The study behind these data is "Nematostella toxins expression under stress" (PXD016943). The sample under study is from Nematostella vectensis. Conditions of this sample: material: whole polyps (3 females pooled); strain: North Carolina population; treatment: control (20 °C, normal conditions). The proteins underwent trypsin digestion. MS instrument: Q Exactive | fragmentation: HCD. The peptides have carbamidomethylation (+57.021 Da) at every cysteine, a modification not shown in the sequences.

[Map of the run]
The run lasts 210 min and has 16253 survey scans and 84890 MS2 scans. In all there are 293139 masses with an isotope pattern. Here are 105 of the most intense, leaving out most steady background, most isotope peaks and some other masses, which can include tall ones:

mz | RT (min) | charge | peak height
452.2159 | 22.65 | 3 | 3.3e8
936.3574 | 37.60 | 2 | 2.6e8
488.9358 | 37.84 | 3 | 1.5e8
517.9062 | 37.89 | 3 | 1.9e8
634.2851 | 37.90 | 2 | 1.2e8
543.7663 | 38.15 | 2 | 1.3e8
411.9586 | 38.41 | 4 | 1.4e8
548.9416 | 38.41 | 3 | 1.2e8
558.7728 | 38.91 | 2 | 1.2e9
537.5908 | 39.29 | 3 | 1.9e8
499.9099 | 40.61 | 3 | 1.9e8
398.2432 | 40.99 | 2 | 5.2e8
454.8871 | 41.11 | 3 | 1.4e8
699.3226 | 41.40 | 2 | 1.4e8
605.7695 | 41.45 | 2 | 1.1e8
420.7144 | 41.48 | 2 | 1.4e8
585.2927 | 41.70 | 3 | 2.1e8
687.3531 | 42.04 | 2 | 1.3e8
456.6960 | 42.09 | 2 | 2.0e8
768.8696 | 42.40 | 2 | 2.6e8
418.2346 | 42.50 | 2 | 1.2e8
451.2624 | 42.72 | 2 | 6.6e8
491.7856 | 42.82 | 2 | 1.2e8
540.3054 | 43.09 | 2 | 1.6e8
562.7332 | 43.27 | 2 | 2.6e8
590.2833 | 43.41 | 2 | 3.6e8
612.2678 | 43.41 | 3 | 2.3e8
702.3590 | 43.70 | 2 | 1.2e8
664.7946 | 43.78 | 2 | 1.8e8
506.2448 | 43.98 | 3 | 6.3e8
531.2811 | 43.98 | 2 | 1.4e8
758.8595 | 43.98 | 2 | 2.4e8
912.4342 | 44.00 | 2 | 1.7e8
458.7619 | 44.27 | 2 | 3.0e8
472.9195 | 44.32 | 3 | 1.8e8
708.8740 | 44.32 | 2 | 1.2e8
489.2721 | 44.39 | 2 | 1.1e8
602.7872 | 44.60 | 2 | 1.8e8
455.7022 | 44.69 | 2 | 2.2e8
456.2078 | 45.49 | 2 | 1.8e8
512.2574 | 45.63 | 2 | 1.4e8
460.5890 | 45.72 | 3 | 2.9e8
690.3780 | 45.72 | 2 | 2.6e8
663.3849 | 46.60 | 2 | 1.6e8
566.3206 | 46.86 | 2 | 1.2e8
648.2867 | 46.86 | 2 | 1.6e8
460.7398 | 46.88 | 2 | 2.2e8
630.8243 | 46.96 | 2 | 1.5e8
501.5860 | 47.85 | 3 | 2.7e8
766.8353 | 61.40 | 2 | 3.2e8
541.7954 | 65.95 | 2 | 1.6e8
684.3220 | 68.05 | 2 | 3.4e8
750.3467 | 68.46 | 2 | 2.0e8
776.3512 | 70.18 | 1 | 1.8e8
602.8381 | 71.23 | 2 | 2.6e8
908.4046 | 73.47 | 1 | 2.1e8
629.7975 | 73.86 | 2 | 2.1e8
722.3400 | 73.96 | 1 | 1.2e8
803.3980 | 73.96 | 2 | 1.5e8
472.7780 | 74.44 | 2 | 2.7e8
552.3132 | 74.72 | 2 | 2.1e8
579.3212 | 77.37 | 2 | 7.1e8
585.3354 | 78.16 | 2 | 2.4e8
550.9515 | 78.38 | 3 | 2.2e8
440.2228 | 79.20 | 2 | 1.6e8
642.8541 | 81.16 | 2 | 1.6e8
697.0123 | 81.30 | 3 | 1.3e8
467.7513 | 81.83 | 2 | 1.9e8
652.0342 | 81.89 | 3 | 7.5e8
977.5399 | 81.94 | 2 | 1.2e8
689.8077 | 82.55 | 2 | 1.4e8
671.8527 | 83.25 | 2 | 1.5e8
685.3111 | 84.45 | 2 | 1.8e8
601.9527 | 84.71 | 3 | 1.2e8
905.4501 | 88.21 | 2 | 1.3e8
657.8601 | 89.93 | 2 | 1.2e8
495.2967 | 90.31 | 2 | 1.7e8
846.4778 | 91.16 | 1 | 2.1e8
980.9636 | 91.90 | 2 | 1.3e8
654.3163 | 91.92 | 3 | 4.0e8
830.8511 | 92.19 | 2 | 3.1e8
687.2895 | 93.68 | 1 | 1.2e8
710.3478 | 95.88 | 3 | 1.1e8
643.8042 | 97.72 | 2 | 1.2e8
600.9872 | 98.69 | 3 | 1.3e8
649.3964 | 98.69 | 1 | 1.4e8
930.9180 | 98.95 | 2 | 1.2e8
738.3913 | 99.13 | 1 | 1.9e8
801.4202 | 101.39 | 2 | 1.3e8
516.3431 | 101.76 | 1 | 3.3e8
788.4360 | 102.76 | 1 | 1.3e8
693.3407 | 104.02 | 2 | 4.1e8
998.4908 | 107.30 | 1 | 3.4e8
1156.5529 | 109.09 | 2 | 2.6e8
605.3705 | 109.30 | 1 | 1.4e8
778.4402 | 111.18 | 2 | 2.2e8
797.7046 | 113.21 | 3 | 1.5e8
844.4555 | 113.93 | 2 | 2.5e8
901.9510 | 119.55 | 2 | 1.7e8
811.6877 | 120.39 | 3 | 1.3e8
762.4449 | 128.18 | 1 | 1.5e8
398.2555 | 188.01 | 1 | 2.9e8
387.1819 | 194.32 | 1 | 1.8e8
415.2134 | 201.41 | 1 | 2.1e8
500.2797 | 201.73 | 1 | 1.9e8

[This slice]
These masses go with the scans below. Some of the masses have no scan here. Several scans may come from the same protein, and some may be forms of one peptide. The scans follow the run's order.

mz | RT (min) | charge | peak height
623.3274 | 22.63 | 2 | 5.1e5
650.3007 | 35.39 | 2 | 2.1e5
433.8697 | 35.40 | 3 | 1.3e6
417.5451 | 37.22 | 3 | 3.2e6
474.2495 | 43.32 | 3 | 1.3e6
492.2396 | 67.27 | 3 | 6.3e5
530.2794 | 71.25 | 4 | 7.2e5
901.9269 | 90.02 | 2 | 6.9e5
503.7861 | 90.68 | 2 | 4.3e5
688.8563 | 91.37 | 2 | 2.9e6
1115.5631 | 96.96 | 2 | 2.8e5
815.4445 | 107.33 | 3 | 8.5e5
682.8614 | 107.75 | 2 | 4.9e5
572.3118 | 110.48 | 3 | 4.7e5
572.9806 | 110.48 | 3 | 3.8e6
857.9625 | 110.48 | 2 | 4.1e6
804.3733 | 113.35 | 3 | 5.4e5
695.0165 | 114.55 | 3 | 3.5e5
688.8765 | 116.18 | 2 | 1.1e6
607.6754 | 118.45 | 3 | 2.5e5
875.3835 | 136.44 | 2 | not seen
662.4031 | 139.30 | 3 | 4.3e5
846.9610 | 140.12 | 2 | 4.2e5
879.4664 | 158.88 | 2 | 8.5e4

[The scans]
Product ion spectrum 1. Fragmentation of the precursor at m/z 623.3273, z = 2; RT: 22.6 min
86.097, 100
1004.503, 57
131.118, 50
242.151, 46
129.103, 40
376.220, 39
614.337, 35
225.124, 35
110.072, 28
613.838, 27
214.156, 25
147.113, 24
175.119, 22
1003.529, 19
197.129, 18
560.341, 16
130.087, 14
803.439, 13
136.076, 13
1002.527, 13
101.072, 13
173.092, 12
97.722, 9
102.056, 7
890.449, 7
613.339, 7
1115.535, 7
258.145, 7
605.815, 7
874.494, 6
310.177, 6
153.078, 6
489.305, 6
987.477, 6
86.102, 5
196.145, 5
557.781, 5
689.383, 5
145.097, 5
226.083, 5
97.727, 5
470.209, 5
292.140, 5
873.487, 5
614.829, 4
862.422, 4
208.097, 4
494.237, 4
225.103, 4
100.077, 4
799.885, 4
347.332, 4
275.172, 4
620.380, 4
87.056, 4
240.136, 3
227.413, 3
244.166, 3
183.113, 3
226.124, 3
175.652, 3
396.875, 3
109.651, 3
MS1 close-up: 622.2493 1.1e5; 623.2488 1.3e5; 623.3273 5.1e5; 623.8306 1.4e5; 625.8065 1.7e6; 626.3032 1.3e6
Peptide call: LQNSNEAITQK (almost certain, 99%)
Fragment assignments: {"86.097": "imm(L/I)", "1004.503": "y9", "242.151": "b2", "129.103": "y1-H2O", "376.220": "y3", "225.124": "b2-NH3", "214.156": "a2", "147.113": "y1", "560.341": "y5", "130.087": "y1-NH3", "101.072": "imm(Q)", "102.056": "imm(E)", "1115.535": "y10-NH3", "258.145": "y2-NH3", "489.305": "y4", "987.477": "y9-NH3", "557.781": "y10-H2O^2+", "689.383": "y6", "275.172": "y2", "87.056": "imm(N)"}

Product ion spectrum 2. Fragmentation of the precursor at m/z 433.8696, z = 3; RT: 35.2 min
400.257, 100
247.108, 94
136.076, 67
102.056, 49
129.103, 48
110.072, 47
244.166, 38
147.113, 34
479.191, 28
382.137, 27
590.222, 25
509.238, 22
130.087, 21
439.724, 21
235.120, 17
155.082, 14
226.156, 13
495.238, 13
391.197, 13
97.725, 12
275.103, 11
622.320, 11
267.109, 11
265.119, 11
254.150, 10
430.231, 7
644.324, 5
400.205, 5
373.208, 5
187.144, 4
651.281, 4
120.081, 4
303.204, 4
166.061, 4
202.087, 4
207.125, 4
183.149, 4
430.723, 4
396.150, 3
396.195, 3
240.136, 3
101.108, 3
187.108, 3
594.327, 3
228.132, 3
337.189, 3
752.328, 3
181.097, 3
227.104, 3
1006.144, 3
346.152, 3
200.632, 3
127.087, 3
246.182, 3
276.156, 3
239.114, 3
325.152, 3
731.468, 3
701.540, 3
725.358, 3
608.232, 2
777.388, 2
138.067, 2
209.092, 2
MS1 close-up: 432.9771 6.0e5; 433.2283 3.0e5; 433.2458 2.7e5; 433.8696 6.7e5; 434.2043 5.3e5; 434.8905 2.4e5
Peptide call: EYEPHEDPGVK (almost certain, 99%)
Fragment assignments: {"400.257": "y4", "136.076": "imm(Y)", "102.056": "a1", "129.103": "y1-H2O", "110.072": "imm(H)", "147.113": "y1", "479.191": "internal PHED", "382.137": "internal HED", "130.087": "y1-NH3", "439.724": "y8^2+", "235.120": "internal PH", "155.082": "internal PG", "495.238": "y9-H2O^2+", "391.197": "y7^2+", "275.103": "b2-H2O", "267.109": "internal HE", "265.119": "a2", "254.150": "internal PGV", "644.324": "y6", "303.204": "y3", "207.125": "internal PH-CO", "430.723": "y8-H2O^2+", "101.108": "imm(K)", "227.104": "internal EP", "200.632": "y4^2+", "127.087": "internal PG-CO", "246.182": "y2", "239.114": "internal HE-CO", "209.092": "internal EP-H2O"}

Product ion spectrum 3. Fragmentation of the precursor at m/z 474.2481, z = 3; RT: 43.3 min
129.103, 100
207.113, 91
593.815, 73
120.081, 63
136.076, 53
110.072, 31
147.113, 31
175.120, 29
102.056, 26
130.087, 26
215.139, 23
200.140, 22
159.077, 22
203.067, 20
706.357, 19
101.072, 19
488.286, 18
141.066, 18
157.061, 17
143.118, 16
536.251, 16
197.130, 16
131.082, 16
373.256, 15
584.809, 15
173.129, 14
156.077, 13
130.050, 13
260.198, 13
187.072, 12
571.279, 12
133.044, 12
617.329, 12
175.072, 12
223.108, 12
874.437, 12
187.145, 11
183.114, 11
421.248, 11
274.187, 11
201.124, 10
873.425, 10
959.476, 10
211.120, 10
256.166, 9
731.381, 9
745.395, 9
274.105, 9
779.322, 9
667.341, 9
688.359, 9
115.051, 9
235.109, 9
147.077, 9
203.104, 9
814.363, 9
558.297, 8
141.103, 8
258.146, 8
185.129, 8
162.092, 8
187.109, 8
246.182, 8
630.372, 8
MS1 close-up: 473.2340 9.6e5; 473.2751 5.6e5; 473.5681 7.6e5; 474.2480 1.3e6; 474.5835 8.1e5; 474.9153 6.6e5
Peptide call: SFARPSGTEDVVR (almost certain, 99%)
Fragment assignments: {"207.113": "a2", "593.815": "y11^2+", "120.081": "imm(F)", "175.120": "y1", "102.056": "imm(E)", "488.286": "y4", "373.256": "y3", "584.809": "y11-H2O^2+", "617.329": "y5", "274.187": "y2", "959.476": "y9", "667.341": "y12^2+", "235.109": "b2", "558.297": "y10^2+"}

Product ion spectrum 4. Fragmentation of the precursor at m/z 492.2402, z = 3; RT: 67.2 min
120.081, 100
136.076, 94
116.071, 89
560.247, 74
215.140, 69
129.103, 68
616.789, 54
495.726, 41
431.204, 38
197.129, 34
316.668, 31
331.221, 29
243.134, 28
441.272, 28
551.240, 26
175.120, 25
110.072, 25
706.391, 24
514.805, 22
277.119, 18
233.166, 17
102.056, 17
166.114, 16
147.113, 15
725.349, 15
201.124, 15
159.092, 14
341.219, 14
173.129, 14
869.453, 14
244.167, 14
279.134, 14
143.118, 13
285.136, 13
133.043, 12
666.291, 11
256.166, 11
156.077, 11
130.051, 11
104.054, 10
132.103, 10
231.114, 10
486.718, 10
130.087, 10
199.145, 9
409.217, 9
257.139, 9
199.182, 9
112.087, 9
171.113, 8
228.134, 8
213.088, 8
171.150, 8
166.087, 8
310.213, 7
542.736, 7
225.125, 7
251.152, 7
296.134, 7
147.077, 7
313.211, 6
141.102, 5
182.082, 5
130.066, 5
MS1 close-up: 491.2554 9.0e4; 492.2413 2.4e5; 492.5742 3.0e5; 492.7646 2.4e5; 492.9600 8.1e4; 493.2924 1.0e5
Peptide call: ELIEEGGDWDRR (almost certain, 99%)
Fragment assignments: {"560.247": "y9^2+", "215.140": "a2", "616.789": "y10^2+", "495.726": "y8^2+", "431.204": "y7^2+", "316.668": "y4^2+", "331.221": "y2", "243.134": "b2", "551.240": "y9-H2O^2+", "175.120": "y1", "102.056": "a1", "166.114": "y2^2+", "159.092": "imm(W)", "486.718": "y8-H2O^2+", "112.087": "imm(R-NH3)", "225.125": "b2-H2O", "313.211": "y2-H2O"}

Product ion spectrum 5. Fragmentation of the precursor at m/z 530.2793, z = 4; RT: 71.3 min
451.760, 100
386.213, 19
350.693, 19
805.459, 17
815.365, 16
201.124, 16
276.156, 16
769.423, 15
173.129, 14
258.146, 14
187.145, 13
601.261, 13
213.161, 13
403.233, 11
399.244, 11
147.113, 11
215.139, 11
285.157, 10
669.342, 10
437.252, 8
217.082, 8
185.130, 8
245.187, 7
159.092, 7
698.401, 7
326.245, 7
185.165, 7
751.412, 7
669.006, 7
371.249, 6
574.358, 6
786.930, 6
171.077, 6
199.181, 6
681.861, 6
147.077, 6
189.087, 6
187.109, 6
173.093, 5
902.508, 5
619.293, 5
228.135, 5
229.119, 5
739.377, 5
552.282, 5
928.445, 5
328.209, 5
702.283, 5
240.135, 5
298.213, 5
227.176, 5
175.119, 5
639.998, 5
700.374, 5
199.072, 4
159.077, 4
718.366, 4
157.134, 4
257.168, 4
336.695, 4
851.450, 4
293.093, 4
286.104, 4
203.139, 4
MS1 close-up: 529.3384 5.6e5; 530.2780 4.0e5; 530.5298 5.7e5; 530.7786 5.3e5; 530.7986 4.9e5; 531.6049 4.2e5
Peptide call: LSSEEAGKLDIEKVEVDEK (almost certain, 99%)
Fragment assignments: {"201.124": "b2", "276.156": "y2", "173.129": "a2", "258.146": "y2-H2O", "147.113": "y1", "669.342": "y18^3+ M+1", "751.412": "y13^2+", "669.006": "y18^3+", "786.930": "y14^2+", "619.293": "y5", "639.998": "y17^3+", "718.366": "y6", "851.450": "y15^2+"}

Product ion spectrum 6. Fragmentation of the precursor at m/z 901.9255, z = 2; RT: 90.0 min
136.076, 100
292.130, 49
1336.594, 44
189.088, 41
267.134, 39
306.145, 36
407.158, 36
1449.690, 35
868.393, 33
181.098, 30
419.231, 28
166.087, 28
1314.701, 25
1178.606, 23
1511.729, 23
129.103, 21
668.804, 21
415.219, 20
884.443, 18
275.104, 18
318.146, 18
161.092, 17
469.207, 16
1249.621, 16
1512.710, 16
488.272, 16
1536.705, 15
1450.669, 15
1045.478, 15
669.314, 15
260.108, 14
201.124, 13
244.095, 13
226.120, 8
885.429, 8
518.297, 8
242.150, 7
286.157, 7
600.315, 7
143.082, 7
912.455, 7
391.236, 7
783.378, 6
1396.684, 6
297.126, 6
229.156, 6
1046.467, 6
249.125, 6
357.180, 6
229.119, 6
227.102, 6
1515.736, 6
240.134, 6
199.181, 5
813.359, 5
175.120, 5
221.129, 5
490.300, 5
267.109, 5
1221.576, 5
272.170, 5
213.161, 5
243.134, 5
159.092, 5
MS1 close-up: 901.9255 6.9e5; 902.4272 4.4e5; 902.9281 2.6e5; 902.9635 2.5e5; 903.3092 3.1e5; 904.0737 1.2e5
Peptide call: YQDFASRPQQDISTF (almost certain, 99%)
Fragment assignments: {"136.076": "imm(Y)", "292.130": "b2", "1336.594": "b11", "189.088": "internal ST", "267.134": "y2", "306.145": "internal FAS", "407.158": "b3", "1449.690": "b12", "868.393": "b7", "166.087": "y1", "1511.729": "y13", "668.804": "b11^2+", "275.104": "b2-NH3", "161.092": "internal ST-CO", "469.207": "internal PQQD", "1249.621": "y11", "1536.705": "b13", "201.124": "internal IS", "244.095": "internal QD", "226.120": "internal PQ", "1396.684": "y12", "249.125": "y2-H2O", "357.180": "internal QDI", "229.119": "internal DI", "1221.576": "b10"}

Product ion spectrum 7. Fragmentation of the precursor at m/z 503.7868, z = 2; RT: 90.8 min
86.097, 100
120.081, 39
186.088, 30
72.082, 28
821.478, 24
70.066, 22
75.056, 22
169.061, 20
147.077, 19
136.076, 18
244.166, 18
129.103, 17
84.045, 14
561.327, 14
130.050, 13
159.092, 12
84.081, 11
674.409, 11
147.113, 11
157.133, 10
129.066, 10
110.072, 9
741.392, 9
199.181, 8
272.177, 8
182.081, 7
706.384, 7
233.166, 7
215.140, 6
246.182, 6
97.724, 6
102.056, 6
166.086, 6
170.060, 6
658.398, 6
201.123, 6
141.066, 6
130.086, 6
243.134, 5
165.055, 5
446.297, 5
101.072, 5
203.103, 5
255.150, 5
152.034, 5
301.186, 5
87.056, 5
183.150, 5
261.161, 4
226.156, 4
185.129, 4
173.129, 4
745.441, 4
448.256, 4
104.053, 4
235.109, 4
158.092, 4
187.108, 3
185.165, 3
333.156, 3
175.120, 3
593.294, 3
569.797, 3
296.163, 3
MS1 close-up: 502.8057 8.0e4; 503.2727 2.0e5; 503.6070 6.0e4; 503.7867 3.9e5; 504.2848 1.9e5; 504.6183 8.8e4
Peptide call: GQFLDSLVK (almost certain, 99%)
Fragment assignments: {"86.097": "imm(L/I)", "120.081": "imm(F)", "186.088": "b2", "72.082": "imm(V)", "821.478": "y7", "169.061": "b2-NH3", "129.103": "y1-H2O", "84.045": "imm(Q-NH3)", "561.327": "y5", "84.081": "imm(K-NH3)", "674.409": "y6", "147.113": "y1", "233.166": "internal FL-CO", "215.140": "y4-NH3^2+", "246.182": "y2", "201.123": "internal SL", "130.086": "y1-NH3", "446.297": "y4", "101.072": "imm(Q)", "261.161": "internal FL", "173.129": "internal SL-CO", "158.092": "a2", "333.156": "b3"}

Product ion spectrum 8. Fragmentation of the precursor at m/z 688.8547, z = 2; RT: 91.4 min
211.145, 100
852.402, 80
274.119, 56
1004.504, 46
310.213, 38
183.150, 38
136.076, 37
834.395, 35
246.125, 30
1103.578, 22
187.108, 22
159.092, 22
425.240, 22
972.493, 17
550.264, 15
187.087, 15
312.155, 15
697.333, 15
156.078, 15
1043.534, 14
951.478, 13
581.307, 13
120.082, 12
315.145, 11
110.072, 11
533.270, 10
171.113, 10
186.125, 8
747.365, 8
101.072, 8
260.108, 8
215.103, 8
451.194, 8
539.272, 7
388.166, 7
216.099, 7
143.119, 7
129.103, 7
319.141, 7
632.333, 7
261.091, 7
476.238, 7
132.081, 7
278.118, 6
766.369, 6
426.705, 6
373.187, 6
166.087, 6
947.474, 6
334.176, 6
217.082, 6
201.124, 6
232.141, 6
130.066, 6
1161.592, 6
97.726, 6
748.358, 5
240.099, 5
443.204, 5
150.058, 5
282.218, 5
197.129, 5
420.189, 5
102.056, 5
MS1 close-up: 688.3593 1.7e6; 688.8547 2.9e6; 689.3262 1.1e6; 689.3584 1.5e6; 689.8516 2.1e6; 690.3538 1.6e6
Peptide call: SWVGLSDVATEGR (highly likely, 90%)
Fragment assignments: {"274.119": "b2", "1004.504": "y10", "834.395": "y8", "246.125": "a2", "1103.578": "y11", "159.092": "imm(W)", "533.270": "y5", "747.365": "y7", "632.333": "y6", "373.187": "b3", "947.474": "y9", "232.141": "y2", "102.056": "imm(E)"}

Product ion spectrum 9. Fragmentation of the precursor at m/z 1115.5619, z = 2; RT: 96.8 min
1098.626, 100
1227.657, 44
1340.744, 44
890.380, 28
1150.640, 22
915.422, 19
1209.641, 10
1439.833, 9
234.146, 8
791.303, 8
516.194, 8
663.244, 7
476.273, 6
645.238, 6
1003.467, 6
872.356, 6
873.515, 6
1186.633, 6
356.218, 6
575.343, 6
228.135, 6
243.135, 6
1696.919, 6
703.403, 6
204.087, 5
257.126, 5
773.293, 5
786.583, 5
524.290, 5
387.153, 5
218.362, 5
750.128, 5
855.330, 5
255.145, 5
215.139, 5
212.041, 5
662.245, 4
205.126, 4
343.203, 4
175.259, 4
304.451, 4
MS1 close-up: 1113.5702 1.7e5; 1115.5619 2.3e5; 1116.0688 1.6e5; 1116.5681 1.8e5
Peptide call: TSDTEEQVIEPQGLQVEISK (almost certain, 99%)
Fragment assignments: {"1098.626": "y10", "1227.657": "y11", "1340.744": "y12", "890.380": "b8", "1209.641": "y11-H2O", "1439.833": "y13", "234.146": "y2", "791.303": "b7", "516.194": "b5-H2O", "663.244": "b6", "476.273": "y4", "645.238": "b6-H2O", "1003.467": "b9", "872.356": "b8-H2O", "873.515": "y8", "575.343": "y5", "228.135": "internal QV", "243.135": "internal IE", "1696.919": "y15", "703.403": "y6", "773.293": "b7-H2O", "387.153": "b4-H2O", "215.139": "internal IE-CO"}

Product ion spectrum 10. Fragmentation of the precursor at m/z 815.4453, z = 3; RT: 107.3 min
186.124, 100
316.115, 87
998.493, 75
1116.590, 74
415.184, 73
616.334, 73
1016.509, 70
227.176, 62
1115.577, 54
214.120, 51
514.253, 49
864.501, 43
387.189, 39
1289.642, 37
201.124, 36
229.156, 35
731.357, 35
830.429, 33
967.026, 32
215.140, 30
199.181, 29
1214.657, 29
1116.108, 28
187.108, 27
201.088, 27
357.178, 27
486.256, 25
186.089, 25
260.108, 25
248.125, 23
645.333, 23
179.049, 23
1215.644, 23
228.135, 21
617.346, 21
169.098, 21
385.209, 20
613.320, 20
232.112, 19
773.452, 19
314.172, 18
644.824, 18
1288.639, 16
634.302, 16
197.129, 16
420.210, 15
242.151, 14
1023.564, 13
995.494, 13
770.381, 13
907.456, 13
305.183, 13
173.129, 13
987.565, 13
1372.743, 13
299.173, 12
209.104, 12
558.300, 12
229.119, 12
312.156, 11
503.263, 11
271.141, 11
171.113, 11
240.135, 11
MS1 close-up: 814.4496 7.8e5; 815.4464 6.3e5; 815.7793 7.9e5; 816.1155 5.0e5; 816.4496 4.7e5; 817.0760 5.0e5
Peptide call: NVGQITGLTGCDKLTISPSLLEK (highly likely, 90%)
Fragment assignments: {"186.124": "a2", "214.120": "b2", "967.026": "y18^2+", "1116.108": "y21^2+", "773.452": "y7", "1023.564": "y19^2+", "987.565": "y9", "271.141": "b3"}

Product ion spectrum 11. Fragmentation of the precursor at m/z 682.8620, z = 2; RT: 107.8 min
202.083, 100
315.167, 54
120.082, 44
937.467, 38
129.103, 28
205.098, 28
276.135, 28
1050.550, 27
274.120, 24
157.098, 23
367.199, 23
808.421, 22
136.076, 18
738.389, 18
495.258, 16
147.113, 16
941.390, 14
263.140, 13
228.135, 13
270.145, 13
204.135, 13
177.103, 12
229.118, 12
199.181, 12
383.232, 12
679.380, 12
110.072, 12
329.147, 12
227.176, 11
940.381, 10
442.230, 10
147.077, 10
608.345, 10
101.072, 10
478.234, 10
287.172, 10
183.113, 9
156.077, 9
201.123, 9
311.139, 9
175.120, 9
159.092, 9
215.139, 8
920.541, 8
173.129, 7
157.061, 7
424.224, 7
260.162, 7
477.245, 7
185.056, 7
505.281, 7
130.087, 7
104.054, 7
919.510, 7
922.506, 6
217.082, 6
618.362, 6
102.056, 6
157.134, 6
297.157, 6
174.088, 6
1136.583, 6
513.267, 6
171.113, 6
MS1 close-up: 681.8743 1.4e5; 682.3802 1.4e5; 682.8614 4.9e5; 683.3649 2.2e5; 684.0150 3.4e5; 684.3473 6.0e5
Peptide call: SNLLEEAIQYGK (almost certain, 99%)
Fragment assignments: {"202.083": "b2", "315.167": "b3", "937.467": "y8", "129.103": "y1-H2O", "1050.550": "y9", "367.199": "y3", "808.421": "y7", "136.076": "imm(Y)", "495.258": "y4", "147.113": "y1", "228.135": "internal NL", "204.135": "y2", "199.181": "internal LL-CO", "679.380": "y6", "227.176": "internal LL", "442.230": "internal EAIQ", "608.345": "y5", "101.072": "imm(Q)", "478.234": "y4-NH3", "287.172": "a3", "477.245": "y4-H2O", "185.056": "b2-NH3", "130.087": "y1-NH3", "102.056": "imm(E)", "297.157": "b3-H2O", "174.088": "a2"}

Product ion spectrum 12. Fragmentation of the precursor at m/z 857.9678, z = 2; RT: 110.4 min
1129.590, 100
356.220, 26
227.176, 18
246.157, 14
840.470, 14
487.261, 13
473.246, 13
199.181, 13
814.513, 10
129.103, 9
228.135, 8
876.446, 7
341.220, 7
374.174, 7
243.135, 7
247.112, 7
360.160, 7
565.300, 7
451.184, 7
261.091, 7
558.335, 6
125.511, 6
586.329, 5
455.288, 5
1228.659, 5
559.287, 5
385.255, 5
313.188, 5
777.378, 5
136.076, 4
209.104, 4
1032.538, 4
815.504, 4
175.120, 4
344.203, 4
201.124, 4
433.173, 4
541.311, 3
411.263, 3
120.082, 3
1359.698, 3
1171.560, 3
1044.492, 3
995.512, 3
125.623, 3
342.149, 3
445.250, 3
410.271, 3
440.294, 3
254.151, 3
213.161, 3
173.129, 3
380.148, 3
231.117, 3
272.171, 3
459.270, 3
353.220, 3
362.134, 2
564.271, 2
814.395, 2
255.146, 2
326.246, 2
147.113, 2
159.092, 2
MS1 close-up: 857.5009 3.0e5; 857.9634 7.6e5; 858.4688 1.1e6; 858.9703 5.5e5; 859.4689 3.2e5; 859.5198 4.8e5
Peptide call: LLEMVPGVVSTEVDAR (highly likely, 90%)
Fragment assignments: {"1129.590": "y11", "356.220": "b3", "227.176": "b2", "246.157": "y2", "487.261": "b4", "473.246": "internal LEMV", "199.181": "a2", "876.446": "y8", "374.174": "internal LEM", "243.135": "internal LE", "360.160": "internal EMV", "565.300": "y11^2+", "261.091": "internal EM", "558.335": "a5", "586.329": "b5", "1228.659": "y12", "777.378": "y7", "1032.538": "y10", "175.120": "y1", "1359.698": "y13", "342.149": "internal EMV-H2O", "254.151": "internal VPG", "231.117": "internal MV", "353.220": "internal VPGV"}

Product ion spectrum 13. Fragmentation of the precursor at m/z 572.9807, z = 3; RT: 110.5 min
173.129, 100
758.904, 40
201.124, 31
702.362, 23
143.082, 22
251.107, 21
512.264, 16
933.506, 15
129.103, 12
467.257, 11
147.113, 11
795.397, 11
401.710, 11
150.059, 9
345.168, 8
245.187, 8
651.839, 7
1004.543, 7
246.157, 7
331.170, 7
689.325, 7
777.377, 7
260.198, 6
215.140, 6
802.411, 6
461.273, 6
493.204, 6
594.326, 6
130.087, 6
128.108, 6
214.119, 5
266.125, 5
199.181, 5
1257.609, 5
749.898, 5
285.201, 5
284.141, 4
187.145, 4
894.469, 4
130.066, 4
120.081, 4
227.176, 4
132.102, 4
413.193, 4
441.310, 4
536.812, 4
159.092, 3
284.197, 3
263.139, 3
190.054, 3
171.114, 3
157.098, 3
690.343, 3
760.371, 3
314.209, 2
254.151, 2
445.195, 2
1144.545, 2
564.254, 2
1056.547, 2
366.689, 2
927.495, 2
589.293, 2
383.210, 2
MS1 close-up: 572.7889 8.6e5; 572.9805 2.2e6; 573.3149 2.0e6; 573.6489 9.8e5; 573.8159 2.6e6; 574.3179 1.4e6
Peptide call: LLEMVPGVVSTEVDAR via the M+2 peak (about even, 55%)
Fragment assignments: {"246.157": "y2", "777.377": "y7", "199.181": "a2", "227.176": "b2", "690.343": "y6", "589.293": "y5"}

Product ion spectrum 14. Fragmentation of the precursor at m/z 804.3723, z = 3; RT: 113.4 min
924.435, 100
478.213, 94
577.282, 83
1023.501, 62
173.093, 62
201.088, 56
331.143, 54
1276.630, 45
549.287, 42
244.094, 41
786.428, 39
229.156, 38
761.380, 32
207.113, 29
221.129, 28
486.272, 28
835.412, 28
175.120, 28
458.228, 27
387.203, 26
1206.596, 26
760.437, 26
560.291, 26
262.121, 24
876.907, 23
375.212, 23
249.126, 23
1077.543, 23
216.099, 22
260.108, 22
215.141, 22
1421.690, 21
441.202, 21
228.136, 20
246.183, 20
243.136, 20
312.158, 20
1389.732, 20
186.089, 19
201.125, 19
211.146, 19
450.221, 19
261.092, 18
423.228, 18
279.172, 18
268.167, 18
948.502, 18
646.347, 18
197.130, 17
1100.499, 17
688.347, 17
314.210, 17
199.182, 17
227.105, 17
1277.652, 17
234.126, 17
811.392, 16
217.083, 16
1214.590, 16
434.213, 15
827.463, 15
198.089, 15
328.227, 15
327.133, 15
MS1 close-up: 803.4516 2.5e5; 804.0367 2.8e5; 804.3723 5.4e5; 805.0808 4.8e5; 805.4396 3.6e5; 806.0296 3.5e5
Peptide call: AEQDTLMEASQEELFQHFEK via the M+1 peak (highly likely, 95%)
Fragment assignments: {"924.435": "y15-H2O^2+", "173.093": "a2", "201.088": "b2", "835.412": "y6", "458.228": "internal QDTL", "1206.596": "y9", "560.291": "y4", "876.907": "y14^2+", "1077.543": "y8", "1421.690": "y11", "423.228": "y3", "948.502": "y7", "688.347": "y5", "811.392": "y13^2+"}

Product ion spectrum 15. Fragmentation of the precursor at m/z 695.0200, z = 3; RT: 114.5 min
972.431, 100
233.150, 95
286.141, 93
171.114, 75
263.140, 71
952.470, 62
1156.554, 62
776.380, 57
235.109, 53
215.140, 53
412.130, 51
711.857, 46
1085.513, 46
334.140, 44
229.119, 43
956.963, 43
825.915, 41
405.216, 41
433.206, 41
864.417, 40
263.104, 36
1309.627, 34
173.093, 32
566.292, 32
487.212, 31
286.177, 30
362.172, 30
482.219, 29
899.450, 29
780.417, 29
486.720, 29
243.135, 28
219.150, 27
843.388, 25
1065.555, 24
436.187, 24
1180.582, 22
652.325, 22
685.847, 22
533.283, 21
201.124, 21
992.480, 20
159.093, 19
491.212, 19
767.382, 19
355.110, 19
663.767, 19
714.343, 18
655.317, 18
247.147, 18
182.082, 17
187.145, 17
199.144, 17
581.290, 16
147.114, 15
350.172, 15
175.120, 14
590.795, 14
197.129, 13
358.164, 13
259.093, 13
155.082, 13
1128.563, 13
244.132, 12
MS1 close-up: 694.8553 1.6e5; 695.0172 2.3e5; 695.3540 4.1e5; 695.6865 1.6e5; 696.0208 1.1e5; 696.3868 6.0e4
Peptide call: VADFVEIEDIGDKAVFCR (highly likely, 90%)
Fragment assignments: {"286.141": "b3", "171.114": "b2", "952.470": "y8", "776.380": "y13^2+", "711.857": "y12^2+", "334.140": "internal ADF", "956.963": "y16^2+", "825.915": "y14^2+", "405.216": "a4", "433.206": "b4", "1309.627": "y11", "362.172": "internal DFV", "482.219": "y3", "899.450": "y15^2+", "780.417": "y6", "1065.555": "y9", "1180.582": "y10", "652.325": "y5", "533.283": "y9^2+", "992.480": "y17^2+", "767.382": "y13-H2O^2+", "655.317": "y11^2+", "581.290": "y4", "175.120": "y1", "590.795": "y10^2+", "358.164": "internal IED"}

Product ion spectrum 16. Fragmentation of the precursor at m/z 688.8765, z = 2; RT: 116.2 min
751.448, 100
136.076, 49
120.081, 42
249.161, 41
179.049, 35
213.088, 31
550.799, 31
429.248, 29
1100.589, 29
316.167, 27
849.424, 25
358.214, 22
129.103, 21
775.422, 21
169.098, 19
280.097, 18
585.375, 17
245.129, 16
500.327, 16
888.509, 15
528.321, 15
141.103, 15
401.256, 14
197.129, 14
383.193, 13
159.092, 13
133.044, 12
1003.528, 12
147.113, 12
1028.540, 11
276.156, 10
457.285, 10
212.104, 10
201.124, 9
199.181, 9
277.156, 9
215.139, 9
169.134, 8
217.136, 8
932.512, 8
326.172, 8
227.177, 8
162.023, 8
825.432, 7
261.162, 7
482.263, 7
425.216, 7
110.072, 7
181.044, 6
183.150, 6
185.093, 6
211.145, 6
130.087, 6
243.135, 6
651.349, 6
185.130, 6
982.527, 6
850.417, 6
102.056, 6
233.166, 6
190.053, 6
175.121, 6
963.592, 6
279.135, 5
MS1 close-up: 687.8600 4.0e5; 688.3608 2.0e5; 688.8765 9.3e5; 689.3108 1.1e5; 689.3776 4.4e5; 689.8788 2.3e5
Peptide call: LYPDIGTLLDEK (almost certain, 99%)
Fragment assignments: {"136.076": "imm(Y)", "249.161": "a2", "550.799": "y10^2+", "1100.589": "y10", "129.103": "y1-H2O", "775.422": "y7", "888.509": "y8", "383.193": "internal PDIG", "1003.528": "y9", "147.113": "y1", "276.156": "y2", "277.156": "b2", "326.172": "internal PDI", "130.087": "y1-NH3", "102.056": "imm(E)"}

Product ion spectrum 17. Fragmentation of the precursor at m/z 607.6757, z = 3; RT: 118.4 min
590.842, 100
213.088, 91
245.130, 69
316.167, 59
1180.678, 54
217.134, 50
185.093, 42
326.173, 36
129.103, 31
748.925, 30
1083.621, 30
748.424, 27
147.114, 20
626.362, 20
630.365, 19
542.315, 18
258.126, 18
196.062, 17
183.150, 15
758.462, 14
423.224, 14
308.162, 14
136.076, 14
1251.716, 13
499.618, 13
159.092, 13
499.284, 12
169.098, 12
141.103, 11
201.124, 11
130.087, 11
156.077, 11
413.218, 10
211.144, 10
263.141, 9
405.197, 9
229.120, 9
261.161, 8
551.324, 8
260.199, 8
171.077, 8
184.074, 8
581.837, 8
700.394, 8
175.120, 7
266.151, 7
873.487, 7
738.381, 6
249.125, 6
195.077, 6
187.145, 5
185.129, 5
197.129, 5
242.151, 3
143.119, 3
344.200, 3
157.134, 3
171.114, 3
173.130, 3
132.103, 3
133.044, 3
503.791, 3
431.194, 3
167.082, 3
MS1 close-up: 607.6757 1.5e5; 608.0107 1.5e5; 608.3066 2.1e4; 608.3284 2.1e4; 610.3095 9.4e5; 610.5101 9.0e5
Peptide call: DPLPFAPPLDKPSWLK (almost certain, 99%)
Fragment assignments: {"590.842": "y10^2+", "213.088": "b2", "245.130": "internal PF", "316.167": "internal PFA", "1180.678": "y10", "217.134": "internal PF-CO", "185.093": "a2", "326.173": "b3", "129.103": "y1-H2O", "748.925": "y13^2+ M+1", "1083.621": "y9", "748.424": "y13^2+", "147.114": "y1", "626.362": "y11^2+", "630.365": "y5", "542.315": "y9^2+", "183.150": "internal PL-CO", "758.462": "y6", "423.224": "b4", "308.162": "b3-H2O", "1251.716": "y11", "499.618": "y13^3+ M+1", "159.092": "imm(W)", "499.284": "y13^3+", "169.098": "internal AP", "141.103": "internal AP-CO", "201.124": "internal LD-CO", "130.087": "y1-NH3", "413.218": "internal PFAP", "211.144": "internal PL", "229.120": "internal LD", "551.324": "internal PPLDK", "260.199": "y2", "581.837": "y10-H2O^2+", "266.151": "internal APP", "873.487": "y7", "738.381": "b7", "195.077": "b2-H2O"}

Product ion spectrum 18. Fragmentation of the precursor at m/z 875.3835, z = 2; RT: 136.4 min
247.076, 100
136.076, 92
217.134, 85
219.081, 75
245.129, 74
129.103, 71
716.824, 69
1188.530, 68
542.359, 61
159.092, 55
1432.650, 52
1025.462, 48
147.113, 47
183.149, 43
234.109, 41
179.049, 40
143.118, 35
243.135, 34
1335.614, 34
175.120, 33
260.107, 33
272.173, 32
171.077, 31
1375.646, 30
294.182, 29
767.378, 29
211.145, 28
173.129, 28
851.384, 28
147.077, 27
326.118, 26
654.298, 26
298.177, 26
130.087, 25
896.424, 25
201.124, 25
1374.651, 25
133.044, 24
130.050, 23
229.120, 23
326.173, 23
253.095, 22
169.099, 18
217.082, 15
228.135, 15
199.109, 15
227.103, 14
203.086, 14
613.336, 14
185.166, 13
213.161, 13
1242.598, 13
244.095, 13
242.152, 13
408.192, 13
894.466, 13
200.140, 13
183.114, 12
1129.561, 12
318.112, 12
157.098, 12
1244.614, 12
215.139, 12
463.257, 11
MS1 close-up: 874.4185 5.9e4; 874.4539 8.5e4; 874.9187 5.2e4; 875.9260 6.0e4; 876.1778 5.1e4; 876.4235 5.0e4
Peptide call: DMAPFYEELCAEFK (almost certain, 99%)
Fragment assignments: {"247.076": "b2", "136.076": "imm(Y)", "219.081": "a2", "129.103": "y1-H2O", "716.824": "y11^2+", "1188.530": "y9", "1432.650": "y11", "1025.462": "y8", "147.113": "y1", "294.182": "y2", "767.378": "y6", "654.298": "y5", "130.087": "y1-NH3", "896.424": "y7", "133.044": "imm(C(cam))", "408.192": "internal PFY", "318.112": "b3"}

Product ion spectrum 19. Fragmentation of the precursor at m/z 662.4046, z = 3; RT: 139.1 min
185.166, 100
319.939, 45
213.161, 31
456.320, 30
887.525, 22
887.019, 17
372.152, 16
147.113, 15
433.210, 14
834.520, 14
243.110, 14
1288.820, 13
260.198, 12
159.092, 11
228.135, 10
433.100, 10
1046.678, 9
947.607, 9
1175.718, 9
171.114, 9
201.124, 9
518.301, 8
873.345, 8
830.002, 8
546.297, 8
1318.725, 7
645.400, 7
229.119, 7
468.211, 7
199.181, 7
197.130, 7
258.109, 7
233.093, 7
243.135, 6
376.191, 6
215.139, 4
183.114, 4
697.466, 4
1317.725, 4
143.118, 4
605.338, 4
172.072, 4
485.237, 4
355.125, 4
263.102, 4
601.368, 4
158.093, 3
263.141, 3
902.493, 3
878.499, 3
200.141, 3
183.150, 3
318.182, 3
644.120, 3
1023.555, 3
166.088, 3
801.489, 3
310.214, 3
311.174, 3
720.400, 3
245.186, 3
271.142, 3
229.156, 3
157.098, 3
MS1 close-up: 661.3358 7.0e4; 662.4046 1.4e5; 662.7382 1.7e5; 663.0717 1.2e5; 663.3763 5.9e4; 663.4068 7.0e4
Peptide call: VINGAEILEVLHQLPVIK (almost certain, 99%)
Fragment assignments: {"185.166": "a2", "213.161": "b2", "456.320": "y4", "887.525": "y16^2+ M+1", "887.019": "y16^2+", "372.152": "internal NGAE", "147.113": "y1", "834.520": "y7", "243.110": "internal NGA", "1288.820": "y11", "260.198": "y2", "228.135": "internal IN", "1046.678": "y9", "947.607": "y8", "1175.718": "y10", "201.124": "internal EV-CO", "830.002": "y15^2+", "229.119": "internal EV", "197.130": "internal PV", "258.109": "internal GAE", "243.135": "internal EI", "215.139": "internal EI-CO", "697.466": "y6", "172.072": "internal NG", "878.499": "y16-NH3^2+", "200.141": "internal IN-CO", "801.489": "y14^2+", "310.214": "internal LPV"}

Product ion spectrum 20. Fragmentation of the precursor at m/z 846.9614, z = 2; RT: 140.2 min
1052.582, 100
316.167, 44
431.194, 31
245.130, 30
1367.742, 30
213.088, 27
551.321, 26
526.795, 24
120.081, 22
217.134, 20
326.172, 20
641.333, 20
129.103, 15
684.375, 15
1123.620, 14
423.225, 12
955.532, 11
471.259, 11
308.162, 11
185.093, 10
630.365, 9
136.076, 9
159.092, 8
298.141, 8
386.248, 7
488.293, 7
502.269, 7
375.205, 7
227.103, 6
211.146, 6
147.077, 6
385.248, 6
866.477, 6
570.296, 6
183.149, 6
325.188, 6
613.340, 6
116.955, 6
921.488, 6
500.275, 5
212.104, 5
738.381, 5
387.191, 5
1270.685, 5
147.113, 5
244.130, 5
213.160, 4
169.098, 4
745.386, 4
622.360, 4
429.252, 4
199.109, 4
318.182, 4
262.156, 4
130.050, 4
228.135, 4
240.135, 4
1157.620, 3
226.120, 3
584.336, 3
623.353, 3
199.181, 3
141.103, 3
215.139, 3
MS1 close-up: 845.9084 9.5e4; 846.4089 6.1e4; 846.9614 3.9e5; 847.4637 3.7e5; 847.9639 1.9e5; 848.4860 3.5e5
Compared with scan 17, this peptide measures about 128.10 Da lighter. The peaks in common include scan 17's b2, b3, b4 and b7. Moved by the same mass: that scan's y5 to 502.269 (y4 here), y6 to 630.365 (y5 here), y7 to 745.386 (y6 here), y9 to 955.532 (y8 here), y10 to 1052.582 (y9 here).
Peptide call: DPLPFAPPLDKPSWL (almost certain, 99%)
Fragment assignments: {"1052.582": "y9", "316.167": "internal PFA", "245.130": "internal PF", "1367.742": "y12", "213.088": "b2", "551.321": "internal PPLDK", "526.795": "y9^2+", "120.081": "imm(F)", "217.134": "internal PF-CO", "326.172": "b3", "641.333": "b6", "684.375": "y12^2+", "1123.620": "y10", "423.225": "b4", "955.532": "y8", "308.162": "b3-H2O", "185.093": "a2", "630.365": "y5", "159.092": "imm(W)", "502.269": "y4", "211.146": "internal PL", "570.296": "b5", "183.149": "internal PL-CO", "613.340": "y5-NH3", "738.381": "b7", "1270.685": "y11", "244.130": "internal DK", "169.098": "internal AP", "745.386": "y6", "429.252": "internal LPFA", "318.182": "y2", "623.353": "internal PLPFAP", "141.103": "internal AP-CO"}

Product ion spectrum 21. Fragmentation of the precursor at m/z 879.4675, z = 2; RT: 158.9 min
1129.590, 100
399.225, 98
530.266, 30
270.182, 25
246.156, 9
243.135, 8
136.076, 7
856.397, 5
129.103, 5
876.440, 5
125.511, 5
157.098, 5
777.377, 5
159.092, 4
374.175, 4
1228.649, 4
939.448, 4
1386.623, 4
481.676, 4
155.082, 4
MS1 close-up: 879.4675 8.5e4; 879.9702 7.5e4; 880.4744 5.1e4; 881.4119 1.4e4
Relative to scan 12, the neutral mass is about 43.00 Da heavier. The peaks in common include scan 12's y2, y7, y8, y11 and y12. Moved by the same mass: that scan's b2 to 270.182, b3 to 399.225, b4 to 530.266.
Peptide call: [Carbamyl]-LLEMVPGVVSTEVDAR (highly likely, 90%)
Fragment assignments: {"1129.590": "y11", "399.225": "b3", "530.266": "b4", "270.182": "b2", "246.156": "y2", "243.135": "internal LE", "129.103": "a1", "876.440": "y8", "157.098": "b1", "777.377": "y7", "374.175": "internal LEM", "1228.649": "y12", "155.082": "internal PG"}

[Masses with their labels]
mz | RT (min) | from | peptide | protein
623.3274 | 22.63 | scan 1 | LQNSNEAITQK | Transaldolase (A7RF51)
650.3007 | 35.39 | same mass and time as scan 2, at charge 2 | EYEPHEDPGVK | Transaldolase (A7RF51)
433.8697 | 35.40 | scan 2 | EYEPHEDPGVK | Transaldolase (A7RF51)
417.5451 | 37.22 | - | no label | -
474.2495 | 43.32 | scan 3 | SFARPSGTEDVVR | Phosphoacetylglucosamine mutase (A7S2H7)
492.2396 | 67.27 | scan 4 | ELIEEGGDWDRR | 26S proteasome non-ATPase regulatory subunit 6 (A7SZN8)
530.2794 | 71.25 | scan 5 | LSSEEAGKLDIEKVEVDEK | Transaldolase (A7RF51)
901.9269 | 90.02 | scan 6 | YQDFASRPQQDISTF | Sestrin (A7SCG7)
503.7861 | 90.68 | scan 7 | GQFLDSLVK | Sestrin (A7SCG7)
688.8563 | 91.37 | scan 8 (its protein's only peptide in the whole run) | SWVGLSDVATEGR | C-type lectin domain-containing protein (A7T1U0) (rests on one peptide)
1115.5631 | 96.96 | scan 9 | TSDTEEQVIEPQGLQVEISK | Phosphoacetylglucosamine mutase (A7S2H7)
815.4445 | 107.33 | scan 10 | NVGQITGLTGCDKLTISPSLLEK | Transaldolase (A7RF51)
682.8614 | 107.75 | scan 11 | SNLLEEAIQYGK | Transaldolase (A7RF51)
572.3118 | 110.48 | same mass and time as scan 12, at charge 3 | LLEMVPGVVSTEVDAR | Transaldolase (A7RF51)
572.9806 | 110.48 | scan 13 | LLEMVPGVVSTEVDAR via the M+2 peak (uncertain) | Transaldolase (A7RF51), if the peptide is right
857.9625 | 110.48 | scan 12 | LLEMVPGVVSTEVDAR | Transaldolase (A7RF51)
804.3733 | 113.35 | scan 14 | AEQDTLMEASQEELFQHFEK via the M+1 peak | Sestrin (A7SCG7)
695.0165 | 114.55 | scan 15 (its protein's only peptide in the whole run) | VADFVEIEDIGDKAVFCR | Iron-binding zinc finger CDGSH type domain-containing protein (A7T1B0) (rests on one peptide)
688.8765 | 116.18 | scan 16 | LYPDIGTLLDEK | Sestrin (A7SCG7)
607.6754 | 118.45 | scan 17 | DPLPFAPPLDKPSWLK | U1 small nuclear ribonucleoprotein 70 kDa (A7SHB5)
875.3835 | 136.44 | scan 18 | DMAPFYEELCAEFK | 26S proteasome non-ATPase regulatory subunit 6 (A7SZN8)
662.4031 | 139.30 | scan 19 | VINGAEILEVLHQLPVIK | 26S proteasome non-ATPase regulatory subunit 6 (A7SZN8)
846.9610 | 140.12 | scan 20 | DPLPFAPPLDKPSWL | U1 small nuclear ribonucleoprotein 70 kDa (A7SHB5)
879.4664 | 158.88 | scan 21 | [Carbamyl]-LLEMVPGVVSTEVDAR | Transaldolase (A7RF51)

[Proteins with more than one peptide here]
- Scans 1, 2, 5, 10, 11, 12 and 21: 6 peptides of Transaldolase (NEMVEDRAFT_v1g177058, A7RF51). These scans cover residues 49-60, 85-100, 195-205 and 230-282 of its 323 residues. Scan 13 may belong here too.
- Scans 3 and 9: 2 peptides of Phosphoacetylglucosamine mutase (NEMVEDRAFT_v1g242391, A7S2H7). These scans cover residues 466-485 and 495-507 of its 541 residues.
- Scans 4, 18 and 19: 3 peptides of 26S proteasome non-ATPase regulatory subunit 6 (NEMVEDRAFT_v1g195005, A7SZN8). These scans cover residues 49-62, 166-177 and 240-257 of its 389 residues.
- Scans 6, 7, 14 and 16: 4 peptides of Sestrin (NEMVEDRAFT_v1g188161, A7SCG7). These scans cover residues 29-37, 331-350, 386-400 and 418-429 of its 543 residues.
- Scans 17 and 20: 2 peptides of U1 small nuclear ribonucleoprotein 70 kDa (NEMVEDRAFT_v1g118365, A7SHB5). These scans cover residues 17-32 of its 245 residues.